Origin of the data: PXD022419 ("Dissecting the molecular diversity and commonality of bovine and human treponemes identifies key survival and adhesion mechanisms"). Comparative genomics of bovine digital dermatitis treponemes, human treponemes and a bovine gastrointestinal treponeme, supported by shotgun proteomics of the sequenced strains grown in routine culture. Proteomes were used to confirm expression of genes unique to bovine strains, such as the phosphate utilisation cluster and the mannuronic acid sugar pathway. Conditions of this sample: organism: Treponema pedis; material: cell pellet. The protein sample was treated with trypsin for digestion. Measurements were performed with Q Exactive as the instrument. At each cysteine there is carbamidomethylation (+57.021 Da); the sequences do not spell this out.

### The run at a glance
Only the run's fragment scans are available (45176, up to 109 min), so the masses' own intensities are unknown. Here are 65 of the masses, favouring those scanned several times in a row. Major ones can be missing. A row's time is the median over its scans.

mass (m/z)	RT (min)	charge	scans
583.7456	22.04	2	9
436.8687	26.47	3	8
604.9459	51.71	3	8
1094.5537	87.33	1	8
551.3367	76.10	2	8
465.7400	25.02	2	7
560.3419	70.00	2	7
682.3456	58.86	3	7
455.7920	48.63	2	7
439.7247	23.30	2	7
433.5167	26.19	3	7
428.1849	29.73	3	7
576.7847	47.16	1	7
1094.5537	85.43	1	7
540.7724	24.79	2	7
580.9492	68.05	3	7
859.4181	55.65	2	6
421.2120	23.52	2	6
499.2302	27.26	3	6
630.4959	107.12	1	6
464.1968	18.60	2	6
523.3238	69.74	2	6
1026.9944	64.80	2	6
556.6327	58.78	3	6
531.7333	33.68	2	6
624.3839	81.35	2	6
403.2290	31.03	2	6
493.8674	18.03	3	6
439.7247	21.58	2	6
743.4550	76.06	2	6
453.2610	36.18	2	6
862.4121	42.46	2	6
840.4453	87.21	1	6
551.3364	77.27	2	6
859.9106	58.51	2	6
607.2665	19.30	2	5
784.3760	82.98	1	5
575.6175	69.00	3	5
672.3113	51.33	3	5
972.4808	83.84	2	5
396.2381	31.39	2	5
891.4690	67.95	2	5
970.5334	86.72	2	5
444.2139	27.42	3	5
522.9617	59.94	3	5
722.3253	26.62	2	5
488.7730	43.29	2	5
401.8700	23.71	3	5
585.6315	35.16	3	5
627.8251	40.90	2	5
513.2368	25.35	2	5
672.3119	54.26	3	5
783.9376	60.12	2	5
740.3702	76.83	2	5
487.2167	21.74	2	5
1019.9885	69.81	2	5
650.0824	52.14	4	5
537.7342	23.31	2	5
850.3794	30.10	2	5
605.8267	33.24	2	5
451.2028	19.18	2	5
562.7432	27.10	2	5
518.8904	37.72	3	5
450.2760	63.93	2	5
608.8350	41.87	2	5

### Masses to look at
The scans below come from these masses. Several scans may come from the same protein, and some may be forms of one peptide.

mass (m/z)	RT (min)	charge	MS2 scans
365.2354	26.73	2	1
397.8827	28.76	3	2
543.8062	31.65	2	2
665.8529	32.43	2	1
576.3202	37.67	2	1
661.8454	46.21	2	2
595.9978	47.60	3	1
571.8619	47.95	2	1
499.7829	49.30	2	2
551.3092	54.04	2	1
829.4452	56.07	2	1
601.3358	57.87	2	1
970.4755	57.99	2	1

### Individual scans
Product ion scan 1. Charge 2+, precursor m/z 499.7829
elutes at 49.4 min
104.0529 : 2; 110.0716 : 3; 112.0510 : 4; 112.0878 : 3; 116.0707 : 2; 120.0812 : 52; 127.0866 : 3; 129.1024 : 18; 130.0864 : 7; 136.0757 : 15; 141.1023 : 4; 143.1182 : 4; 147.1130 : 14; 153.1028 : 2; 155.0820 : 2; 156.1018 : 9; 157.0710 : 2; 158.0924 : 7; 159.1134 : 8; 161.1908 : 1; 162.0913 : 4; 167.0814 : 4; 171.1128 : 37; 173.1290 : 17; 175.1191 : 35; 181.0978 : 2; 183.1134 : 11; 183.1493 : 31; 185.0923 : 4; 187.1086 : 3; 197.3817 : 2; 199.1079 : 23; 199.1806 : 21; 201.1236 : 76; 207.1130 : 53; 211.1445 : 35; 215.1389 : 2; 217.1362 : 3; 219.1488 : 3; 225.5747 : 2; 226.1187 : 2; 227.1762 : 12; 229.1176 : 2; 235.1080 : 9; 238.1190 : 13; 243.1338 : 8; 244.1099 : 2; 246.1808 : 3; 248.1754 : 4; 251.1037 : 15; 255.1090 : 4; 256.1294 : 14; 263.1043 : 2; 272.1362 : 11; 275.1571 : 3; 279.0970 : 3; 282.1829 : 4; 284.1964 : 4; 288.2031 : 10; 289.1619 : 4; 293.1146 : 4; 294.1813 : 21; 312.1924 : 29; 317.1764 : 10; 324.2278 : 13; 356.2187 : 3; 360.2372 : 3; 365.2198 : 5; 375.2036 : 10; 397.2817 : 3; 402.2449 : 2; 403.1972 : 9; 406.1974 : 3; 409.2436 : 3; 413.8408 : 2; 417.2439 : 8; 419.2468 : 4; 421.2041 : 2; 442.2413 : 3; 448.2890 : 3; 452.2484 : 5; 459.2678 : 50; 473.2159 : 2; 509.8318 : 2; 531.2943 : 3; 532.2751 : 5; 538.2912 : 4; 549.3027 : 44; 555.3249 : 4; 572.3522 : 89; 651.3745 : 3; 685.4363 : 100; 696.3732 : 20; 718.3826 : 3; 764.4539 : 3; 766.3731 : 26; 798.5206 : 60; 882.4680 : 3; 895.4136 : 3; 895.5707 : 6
First choice: SFLIEYVK, 0.90
Protein: Uncharacterized protein (TPE_0441, S5ZK42, Treponema pedis)
What each peak is:
120.0812 imm. F
129.1024 y1-H2O
130.0864 y1-NH3
136.0757 imm. Y
147.1130 y1
207.1130 a2
235.1080 b2
246.1808 y2
409.2436 y3
538.2912 y4
651.3745 y5
764.4539 y6
Likely also present: TPLLLGLNR, charge 2, m/z 498.81; its peaks: y1 175.1191, b2 199.1079, y2 289.1619, b3 312.1924, y3 402.2449, y4 459.2678, y5 572.3522, y6 685.4363, y7 798.5206, y8 895.5707

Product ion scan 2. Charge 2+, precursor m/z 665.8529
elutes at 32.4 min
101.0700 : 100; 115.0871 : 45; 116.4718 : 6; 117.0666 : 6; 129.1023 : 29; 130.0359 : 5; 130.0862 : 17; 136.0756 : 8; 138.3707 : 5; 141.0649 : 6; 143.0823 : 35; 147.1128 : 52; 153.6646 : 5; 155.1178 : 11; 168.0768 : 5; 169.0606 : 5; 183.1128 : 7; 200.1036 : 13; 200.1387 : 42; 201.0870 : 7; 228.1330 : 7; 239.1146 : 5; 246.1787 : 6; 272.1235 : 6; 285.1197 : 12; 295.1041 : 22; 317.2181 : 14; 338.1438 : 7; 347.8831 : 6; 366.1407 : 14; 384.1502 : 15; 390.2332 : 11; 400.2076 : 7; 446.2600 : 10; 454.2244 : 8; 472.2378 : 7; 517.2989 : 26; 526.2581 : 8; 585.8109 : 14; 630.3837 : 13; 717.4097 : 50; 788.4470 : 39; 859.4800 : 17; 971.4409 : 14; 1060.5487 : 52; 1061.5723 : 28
First choice: AAQGGSAASLAEAVK, 0.99
Protein: Uncharacterized protein (TPE_0441, S5ZK42, Treponema pedis)
What each peak is:
101.0700 imm. Q
115.0871 a2
129.1023 y1-H2O
130.0862 y1-NH3
143.0823 b2
147.1128 y1
200.1036 AQ internal
201.0870 AE internal
246.1787 y2
272.1235 AEA internal
317.2181 y3
446.2600 y4
517.2989 y5
585.8109 y13-H2O 2+
630.3837 y6
717.4097 y7
788.4470 y8
859.4800 y9
1060.5487 y12

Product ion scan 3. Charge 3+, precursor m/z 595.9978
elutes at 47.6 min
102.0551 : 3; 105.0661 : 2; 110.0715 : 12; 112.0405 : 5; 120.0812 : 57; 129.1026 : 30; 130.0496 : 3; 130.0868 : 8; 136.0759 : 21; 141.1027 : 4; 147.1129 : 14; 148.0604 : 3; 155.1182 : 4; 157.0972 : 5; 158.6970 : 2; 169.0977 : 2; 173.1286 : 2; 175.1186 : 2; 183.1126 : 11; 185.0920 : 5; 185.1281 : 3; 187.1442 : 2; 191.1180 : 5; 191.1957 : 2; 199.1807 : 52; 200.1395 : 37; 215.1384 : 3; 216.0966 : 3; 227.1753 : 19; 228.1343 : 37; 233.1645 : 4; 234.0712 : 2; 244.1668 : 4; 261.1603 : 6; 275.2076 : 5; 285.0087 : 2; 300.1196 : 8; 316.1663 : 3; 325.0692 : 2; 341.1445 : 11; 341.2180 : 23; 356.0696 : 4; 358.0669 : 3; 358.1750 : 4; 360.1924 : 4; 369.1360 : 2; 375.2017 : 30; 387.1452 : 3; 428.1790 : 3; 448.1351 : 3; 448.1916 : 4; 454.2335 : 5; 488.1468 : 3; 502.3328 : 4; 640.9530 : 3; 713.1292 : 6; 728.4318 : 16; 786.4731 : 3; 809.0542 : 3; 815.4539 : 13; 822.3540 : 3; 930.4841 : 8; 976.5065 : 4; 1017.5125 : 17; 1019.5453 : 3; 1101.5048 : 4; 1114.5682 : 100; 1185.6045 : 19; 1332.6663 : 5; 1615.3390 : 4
First choice: ILNLFAPSDSPENIKK, 0.99
Protein: Uncharacterized protein (TPE_0441, S5ZK42, Treponema pedis)
What each peak is:
102.0551 imm. E
120.0812 imm. F
129.1026 y1-H2O
130.0868 y1-NH3
141.1027 AP-CO internal
147.1129 y1
157.0972 PS-CO internal
169.0977 AP internal
185.0920 PS internal
199.1807 a2
200.1395 LN-CO internal
227.1753 b2
228.1343 LN internal
233.1645 LF-CO internal
261.1603 LF internal
275.2076 y2
300.1196 PSD internal
316.1663 FAP internal
341.1445 PEN internal
341.2180 b3
375.2017 NLF internal
428.1790 SPEN internal
502.3328 y4
728.4318 y6
815.4539 y7
930.4841 y8
1017.5125 y9
1114.5682 y10
1185.6045 y11
1332.6663 y12

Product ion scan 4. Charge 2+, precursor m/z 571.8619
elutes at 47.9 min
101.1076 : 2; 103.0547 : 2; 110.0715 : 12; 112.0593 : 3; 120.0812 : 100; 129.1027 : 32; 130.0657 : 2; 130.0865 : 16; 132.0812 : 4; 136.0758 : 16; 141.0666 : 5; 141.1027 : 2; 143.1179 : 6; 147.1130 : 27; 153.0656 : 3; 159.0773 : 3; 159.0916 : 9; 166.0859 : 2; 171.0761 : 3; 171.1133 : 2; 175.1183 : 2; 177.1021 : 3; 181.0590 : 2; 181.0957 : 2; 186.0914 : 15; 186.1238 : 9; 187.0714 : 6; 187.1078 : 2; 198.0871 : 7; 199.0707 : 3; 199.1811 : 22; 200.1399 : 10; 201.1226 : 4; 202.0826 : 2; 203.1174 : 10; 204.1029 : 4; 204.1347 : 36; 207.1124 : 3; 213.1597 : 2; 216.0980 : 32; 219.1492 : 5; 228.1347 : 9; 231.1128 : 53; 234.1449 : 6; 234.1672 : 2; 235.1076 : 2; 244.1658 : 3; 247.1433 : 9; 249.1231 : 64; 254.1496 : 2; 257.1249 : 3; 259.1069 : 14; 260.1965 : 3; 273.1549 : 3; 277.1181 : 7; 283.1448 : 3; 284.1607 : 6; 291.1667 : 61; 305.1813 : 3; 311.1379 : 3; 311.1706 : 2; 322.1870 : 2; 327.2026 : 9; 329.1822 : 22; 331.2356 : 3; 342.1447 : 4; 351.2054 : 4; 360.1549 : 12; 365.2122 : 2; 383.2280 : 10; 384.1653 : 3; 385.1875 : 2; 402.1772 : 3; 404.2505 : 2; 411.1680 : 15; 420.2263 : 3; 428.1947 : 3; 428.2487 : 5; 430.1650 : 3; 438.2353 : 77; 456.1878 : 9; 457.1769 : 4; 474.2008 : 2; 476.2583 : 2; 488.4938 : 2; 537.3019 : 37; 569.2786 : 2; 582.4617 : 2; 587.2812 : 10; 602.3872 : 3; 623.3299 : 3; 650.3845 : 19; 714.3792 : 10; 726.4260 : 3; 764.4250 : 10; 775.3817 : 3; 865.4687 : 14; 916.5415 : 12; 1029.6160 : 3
First choice: IISNLGTLALK, 0.90
Protein: TPR protein (TPE_2380, S6A929, Treponema pedis)
What each peak is:
101.1076 imm. K
129.1027 y1-H2O
130.0865 y1-NH3
147.1130 y1
199.1811 a2
260.1965 y2
331.2356 y3
428.2487 b4
602.3872 y6
916.5415 y9
1029.6160 y10
Likely also present: EFTNLVFSGK, charge 2, m/z 571.30; its peaks: y2 204.1347, b2 277.1181, y3 291.1667, y4 438.2353, y5 537.3019, y6 650.3845, y7 764.4250

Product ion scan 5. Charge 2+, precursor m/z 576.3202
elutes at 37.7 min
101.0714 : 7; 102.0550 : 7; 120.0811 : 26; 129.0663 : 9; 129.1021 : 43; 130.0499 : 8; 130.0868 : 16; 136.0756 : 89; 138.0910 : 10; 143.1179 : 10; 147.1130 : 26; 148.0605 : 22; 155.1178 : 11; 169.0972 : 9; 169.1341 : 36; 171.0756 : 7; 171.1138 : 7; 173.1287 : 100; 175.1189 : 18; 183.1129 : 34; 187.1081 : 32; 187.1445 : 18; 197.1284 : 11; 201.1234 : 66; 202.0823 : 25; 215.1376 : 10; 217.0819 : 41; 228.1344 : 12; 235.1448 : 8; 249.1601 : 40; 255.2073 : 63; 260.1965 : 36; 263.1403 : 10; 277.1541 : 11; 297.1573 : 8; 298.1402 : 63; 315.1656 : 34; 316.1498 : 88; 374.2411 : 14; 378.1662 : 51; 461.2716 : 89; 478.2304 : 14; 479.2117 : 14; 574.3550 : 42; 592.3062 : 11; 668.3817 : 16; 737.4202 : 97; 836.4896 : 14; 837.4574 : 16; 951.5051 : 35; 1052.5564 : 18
First choice: VTDVYISNLK, 0.99
Protein: Uncharacterized protein (TPE_0441, S5ZK42, Treponema pedis)
What each peak is:
129.1021 y1-H2O
130.0868 y1-NH3
136.0756 imm. Y
147.1130 y1
173.1287 a2
183.1129 b2-H2O
201.1234 b2
202.0823 SN internal
217.0819 TD internal
228.1344 NL internal
235.1448 VY-CO internal
249.1601 YI-CO internal
260.1965 y2
263.1403 VY internal
277.1541 YI internal
297.1573 ISN-H2O internal
298.1402 b3-H2O
315.1656 ISN internal
316.1498 b3
374.2411 y3
378.1662 DVY internal
461.2716 y4
478.2304 YISN internal
479.2117 TDVY internal
574.3550 y5
737.4202 y6
836.4896 y7
951.5051 y8
1052.5564 y9

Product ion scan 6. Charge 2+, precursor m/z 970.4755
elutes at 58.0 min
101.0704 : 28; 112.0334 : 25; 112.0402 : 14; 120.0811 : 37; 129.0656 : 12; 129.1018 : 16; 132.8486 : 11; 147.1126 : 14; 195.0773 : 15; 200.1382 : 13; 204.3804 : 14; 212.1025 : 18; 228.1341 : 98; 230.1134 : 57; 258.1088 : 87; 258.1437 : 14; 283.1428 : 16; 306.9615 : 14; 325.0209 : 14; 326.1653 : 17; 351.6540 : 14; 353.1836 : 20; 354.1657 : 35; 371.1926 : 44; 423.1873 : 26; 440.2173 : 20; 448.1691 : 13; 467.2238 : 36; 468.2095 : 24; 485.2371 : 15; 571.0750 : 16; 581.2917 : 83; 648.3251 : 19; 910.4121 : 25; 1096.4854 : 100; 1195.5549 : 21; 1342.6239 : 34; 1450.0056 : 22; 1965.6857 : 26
First choice: QELNLFVGEFDSSQAQK, 0.99
Protein: Uncharacterized protein (TPE_0441, S5ZK42, Treponema pedis)
What each peak is:
101.0704 a1
120.0811 imm. F
129.1018 y1-H2O
147.1126 y1
200.1382 LN-CO internal
228.1341 LN internal
230.1134 a2
258.1088 b2
258.1437 y2-NH3
353.1836 b3-H2O
354.1657 b3-NH3
371.1926 b3
467.2238 b4-H2O
468.2095 b4-NH3
485.2371 b4
581.2917 b5-NH3
648.3251 y6
910.4121 y8
1096.4854 y10
1195.5549 y11
1342.6239 y12

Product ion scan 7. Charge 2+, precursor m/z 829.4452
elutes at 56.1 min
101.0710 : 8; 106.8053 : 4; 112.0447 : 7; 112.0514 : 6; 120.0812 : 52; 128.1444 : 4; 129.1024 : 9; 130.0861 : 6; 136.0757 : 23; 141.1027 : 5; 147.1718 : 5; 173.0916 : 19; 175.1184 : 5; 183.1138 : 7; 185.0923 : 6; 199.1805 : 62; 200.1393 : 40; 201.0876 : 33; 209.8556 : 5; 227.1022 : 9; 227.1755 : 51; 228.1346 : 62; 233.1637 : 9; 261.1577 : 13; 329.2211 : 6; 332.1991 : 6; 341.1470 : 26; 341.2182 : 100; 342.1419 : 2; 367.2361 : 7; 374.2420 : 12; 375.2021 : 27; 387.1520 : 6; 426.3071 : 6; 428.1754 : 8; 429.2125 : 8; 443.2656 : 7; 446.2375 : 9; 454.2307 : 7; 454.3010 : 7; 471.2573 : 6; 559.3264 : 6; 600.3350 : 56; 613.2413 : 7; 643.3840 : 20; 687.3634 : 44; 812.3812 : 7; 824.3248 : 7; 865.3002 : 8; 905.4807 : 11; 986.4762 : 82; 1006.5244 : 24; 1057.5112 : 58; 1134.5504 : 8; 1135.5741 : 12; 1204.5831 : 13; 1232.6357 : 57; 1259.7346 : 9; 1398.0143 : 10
Against scan 3, this peptide measures about 128.10 Da lighter. Recurring here: scan 3's b2 and b3. Shifted by that mass: scan 3's y4 to 374.2420 (y3 here), y6 to 600.3350 (y5 here), y7 to 687.3634 (y6 here), y10 to 986.4762 (y9 here), y11 to 1057.5112 (y10 here).
First choice: ILNLFAPSDSPENIK, 0.99
Protein: Uncharacterized protein (TPE_0441, S5ZK42, Treponema pedis)
What each peak is:
120.0812 imm. F
129.1024 y1-H2O
130.0861 y1-NH3
185.0923 PS internal
199.1805 a2
200.1393 LN-CO internal
227.1022 PE internal
227.1755 b2
228.1346 LN internal
233.1637 LF-CO internal
261.1577 LF internal
332.1991 LFA internal
341.1470 PEN internal
341.2182 b3
374.2420 y3
375.2021 NLF internal
387.1520 PSDS internal
426.3071 a4
428.1754 SPEN internal
446.2375 NLFA internal
454.2307 PENI internal
454.3010 b4
600.3350 y5
613.2413 PSDSPE internal
687.3634 y6
986.4762 y9
1057.5112 y10
1204.5831 y11

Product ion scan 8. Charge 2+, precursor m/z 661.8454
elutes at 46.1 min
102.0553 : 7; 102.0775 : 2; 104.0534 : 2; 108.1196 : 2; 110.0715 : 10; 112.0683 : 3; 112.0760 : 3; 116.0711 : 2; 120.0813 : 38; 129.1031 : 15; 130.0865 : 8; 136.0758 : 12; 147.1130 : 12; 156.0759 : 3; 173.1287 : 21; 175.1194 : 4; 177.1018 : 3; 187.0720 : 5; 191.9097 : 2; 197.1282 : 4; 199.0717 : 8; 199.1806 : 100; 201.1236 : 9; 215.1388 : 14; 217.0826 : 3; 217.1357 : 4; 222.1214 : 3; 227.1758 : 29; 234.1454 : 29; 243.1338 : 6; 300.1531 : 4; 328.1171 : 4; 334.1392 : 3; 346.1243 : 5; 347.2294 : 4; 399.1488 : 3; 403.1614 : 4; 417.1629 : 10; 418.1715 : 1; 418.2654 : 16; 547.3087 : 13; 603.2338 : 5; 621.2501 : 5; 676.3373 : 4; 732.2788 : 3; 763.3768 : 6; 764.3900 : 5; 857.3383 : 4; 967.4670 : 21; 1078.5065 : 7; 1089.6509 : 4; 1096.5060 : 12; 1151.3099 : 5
First choice: LLEGFSEEAISK, 0.99
Protein: Uncharacterized protein (TPE_0441, S5ZK42, Treponema pedis)
What each peak is:
102.0553 imm. E
120.0813 imm. F
129.1031 y1-H2O
130.0865 y1-NH3
147.1130 y1
173.1287 IS-CO internal
187.0720 EG internal
199.0717 SE-H2O internal
199.1806 a2
201.1236 IS internal
215.1388 LE-CO internal
217.0826 SE internal
227.1758 b2
234.1454 y2
243.1338 LE internal
300.1531 LEG internal
334.1392 EGF internal
346.1243 SEE internal
347.2294 y3
417.1629 SEEA internal
418.2654 y4
547.3087 y5
763.3768 y7
967.4670 y9
1078.5065 y10-H2O
1096.5060 y10

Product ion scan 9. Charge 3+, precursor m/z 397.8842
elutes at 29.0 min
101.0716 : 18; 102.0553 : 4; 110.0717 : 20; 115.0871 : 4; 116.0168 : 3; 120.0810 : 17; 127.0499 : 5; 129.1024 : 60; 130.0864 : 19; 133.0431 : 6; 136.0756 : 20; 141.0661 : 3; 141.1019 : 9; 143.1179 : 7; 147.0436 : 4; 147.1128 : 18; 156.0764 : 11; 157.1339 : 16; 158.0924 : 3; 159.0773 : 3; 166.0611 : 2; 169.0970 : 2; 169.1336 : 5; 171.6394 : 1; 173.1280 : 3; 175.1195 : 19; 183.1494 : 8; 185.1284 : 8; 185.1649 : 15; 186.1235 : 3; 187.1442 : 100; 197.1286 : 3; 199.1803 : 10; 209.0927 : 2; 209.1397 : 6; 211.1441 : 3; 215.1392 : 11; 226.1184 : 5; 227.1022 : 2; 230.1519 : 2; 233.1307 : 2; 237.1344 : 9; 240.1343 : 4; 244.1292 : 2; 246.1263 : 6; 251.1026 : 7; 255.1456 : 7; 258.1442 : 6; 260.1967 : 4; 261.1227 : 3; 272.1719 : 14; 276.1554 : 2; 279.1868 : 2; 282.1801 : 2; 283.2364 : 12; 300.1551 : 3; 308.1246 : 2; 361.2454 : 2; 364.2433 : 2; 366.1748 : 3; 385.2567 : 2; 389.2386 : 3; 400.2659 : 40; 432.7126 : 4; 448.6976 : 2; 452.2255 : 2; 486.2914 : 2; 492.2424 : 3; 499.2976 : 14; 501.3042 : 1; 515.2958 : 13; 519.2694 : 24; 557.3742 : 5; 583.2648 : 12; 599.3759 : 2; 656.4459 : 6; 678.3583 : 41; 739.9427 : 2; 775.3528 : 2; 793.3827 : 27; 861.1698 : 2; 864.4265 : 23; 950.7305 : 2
First choice: TIIADYDKPR, 0.99
Protein: Uncharacterized protein (TPE_0441, S5ZK42, Treponema pedis)
What each peak is:
136.0756 imm. Y
157.1339 IA-CO internal
158.0924 y1-NH3
175.1195 y1
185.1284 IA internal
187.1442 a2
197.1286 b2-H2O
215.1392 b2
244.1292 DK internal
255.1456 y2-NH3
272.1719 y2
300.1551 IAD internal
400.2659 y3
432.7126 y7 2+
452.2255 b8-NH3 2+
515.2958 y4
678.3583 y5
793.3827 y6
864.4265 y7

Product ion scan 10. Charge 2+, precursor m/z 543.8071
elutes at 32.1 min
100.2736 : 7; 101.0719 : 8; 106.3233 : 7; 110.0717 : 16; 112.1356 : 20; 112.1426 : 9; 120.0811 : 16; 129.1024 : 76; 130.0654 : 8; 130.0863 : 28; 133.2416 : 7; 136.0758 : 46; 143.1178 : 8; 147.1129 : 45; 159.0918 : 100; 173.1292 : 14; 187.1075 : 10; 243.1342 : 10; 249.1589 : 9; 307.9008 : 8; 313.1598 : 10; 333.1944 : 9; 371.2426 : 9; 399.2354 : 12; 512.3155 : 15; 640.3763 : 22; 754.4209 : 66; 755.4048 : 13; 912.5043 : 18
First choice: RELIQNWK, 0.99
Protein: Uncharacterized protein (TPE_0441, S5ZK42, Treponema pedis)
What each peak is:
101.0719 imm. Q
129.1024 y1-H2O
130.0863 y1-NH3
147.1129 y1
159.0918 imm. W
243.1342 EL internal
333.1944 y2
371.2426 a3
399.2354 b3
512.3155 b4
640.3763 b5
754.4209 b6
912.5043 y7-H2O

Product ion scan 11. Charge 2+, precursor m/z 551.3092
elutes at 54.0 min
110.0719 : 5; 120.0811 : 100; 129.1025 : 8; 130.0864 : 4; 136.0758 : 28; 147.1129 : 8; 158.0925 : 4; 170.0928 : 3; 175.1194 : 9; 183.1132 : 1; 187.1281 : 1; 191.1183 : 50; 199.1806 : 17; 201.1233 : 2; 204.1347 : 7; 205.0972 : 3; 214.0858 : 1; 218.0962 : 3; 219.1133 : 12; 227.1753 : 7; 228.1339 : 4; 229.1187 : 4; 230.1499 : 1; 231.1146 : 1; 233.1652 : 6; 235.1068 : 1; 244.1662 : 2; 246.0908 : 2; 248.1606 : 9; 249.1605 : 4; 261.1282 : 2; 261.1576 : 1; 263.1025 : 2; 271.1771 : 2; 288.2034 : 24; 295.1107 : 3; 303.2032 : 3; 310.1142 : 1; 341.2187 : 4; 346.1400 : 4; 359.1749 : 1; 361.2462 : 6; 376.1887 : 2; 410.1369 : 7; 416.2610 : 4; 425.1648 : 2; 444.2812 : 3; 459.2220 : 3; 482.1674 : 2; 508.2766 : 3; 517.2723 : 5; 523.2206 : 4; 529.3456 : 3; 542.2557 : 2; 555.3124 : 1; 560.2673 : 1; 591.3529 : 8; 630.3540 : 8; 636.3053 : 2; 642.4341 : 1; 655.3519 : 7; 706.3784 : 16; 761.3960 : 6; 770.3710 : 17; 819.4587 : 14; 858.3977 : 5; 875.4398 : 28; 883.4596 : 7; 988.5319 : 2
First choice: LLNMLNDLR, 0.99
Protein: Uncharacterized protein (TPE_0441, S5ZK42, Treponema pedis)
What each peak is:
158.0925 y1-NH3
175.1194 y1
199.1806 a2
227.1753 b2
271.1771 y2-NH3
288.2034 y2
341.2187 b3
359.1749 LNM internal
517.2723 y4
630.3540 y5
761.3960 y6
875.4398 y7
988.5319 y8
Likely also present: AFIDFM[Oxidation]LTK, charge 2, m/z 551.29; its peaks: y1 147.1129, b2 219.1133, y2 248.1606, y3 361.2462, y4 508.2766, y5 655.3519, y6 770.3710, y7 883.4596

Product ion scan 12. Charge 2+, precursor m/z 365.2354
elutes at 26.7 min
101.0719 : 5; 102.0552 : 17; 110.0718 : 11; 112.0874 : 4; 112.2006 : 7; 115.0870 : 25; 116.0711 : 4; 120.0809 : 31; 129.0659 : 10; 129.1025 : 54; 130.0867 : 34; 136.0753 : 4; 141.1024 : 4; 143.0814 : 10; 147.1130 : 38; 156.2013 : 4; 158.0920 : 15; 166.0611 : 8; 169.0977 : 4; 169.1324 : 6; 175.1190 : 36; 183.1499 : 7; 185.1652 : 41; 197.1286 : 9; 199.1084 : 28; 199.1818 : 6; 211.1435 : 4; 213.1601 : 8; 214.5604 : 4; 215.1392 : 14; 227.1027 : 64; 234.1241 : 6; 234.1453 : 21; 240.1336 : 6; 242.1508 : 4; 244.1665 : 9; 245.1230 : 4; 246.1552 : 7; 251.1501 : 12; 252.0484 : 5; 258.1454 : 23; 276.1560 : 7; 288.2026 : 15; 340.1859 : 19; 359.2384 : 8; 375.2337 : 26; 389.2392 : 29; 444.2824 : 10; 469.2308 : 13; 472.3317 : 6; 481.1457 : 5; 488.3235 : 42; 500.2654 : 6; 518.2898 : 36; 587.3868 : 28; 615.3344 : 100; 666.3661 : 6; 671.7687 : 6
First choice: AAVLISR, 0.80
Protein: Uncharacterized protein (TPE_0441, S5ZK42, Treponema pedis), if the peptide is right
What each peak is:
112.0874 imm. R-NH3
115.0870 a2
143.0814 b2
158.0920 y1-NH3
175.1190 y1
242.1508 b3
245.1230 y2-NH3
375.2337 y3
488.3235 y4
587.3868 y5

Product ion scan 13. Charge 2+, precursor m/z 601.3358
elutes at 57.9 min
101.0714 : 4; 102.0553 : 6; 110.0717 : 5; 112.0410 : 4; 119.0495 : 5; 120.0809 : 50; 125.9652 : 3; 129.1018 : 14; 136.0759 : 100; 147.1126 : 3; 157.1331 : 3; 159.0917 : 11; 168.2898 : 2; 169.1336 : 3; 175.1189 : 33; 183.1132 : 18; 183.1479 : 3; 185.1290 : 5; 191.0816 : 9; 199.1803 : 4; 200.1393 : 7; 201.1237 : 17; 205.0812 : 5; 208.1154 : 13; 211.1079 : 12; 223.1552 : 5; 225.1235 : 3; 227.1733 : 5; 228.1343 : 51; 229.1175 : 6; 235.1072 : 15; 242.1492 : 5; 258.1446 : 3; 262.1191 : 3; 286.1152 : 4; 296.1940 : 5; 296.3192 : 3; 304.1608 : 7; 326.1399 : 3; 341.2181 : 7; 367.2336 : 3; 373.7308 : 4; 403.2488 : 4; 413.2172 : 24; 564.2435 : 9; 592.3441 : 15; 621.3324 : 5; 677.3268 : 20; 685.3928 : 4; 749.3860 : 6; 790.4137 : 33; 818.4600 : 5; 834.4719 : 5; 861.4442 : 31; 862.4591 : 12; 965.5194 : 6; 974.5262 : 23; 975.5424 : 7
First choice: LNLALLMEER, 0.99
Protein: TPR protein (TPE_2380, S6A929, Treponema pedis)
What each peak is:
102.0553 imm. E
175.1189 y1
200.1393 a2
211.1079 b2-NH3
228.1343 b2
304.1608 y2
341.2181 b3
564.2435 y4
677.3268 y5
790.4137 y6
861.4442 y7
974.5262 y8

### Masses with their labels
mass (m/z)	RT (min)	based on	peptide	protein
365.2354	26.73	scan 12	AAVLISR (uncertain)	Uncharacterized protein (S5ZK42), if the peptide is right
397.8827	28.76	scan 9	TIIADYDKPR	Uncharacterized protein (S5ZK42)
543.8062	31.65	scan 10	RELIQNWK	Uncharacterized protein (S5ZK42)
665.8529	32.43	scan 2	AAQGGSAASLAEAVK	Uncharacterized protein (S5ZK42)
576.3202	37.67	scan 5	VTDVYISNLK	Uncharacterized protein (S5ZK42)
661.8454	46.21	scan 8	LLEGFSEEAISK	Uncharacterized protein (S5ZK42)
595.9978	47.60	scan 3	ILNLFAPSDSPENIKK	Uncharacterized protein (S5ZK42)
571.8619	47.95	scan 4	IISNLGTLALK	TPR protein (S6A929)
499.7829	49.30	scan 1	SFLIEYVK	Uncharacterized protein (S5ZK42)
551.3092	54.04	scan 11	LLNMLNDLR	Uncharacterized protein (S5ZK42)
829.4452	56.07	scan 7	ILNLFAPSDSPENIK	Uncharacterized protein (S5ZK42)
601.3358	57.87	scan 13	LNLALLMEER	TPR protein (S6A929)
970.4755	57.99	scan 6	QELNLFVGEFDSSQAQK	Uncharacterized protein (S5ZK42)

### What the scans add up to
- Scans 1, 2, 3, 5, 6, 7, 8, 9, 10 and 11: 10 peptides of Uncharacterized protein (TPE_0441, S5ZK42, Treponema pedis). These scans cover residues 12-27, 100-111, 113-144, 237-245, 274-283, 348-355 and 460-477 of its 512 residues. Scan 12 may belong here too.
- Scans 4 and 13: 2 peptides of TPR protein (TPE_2380, S6A929, Treponema pedis). These scans cover residues 124-133 and 343-353 of its 383 residues.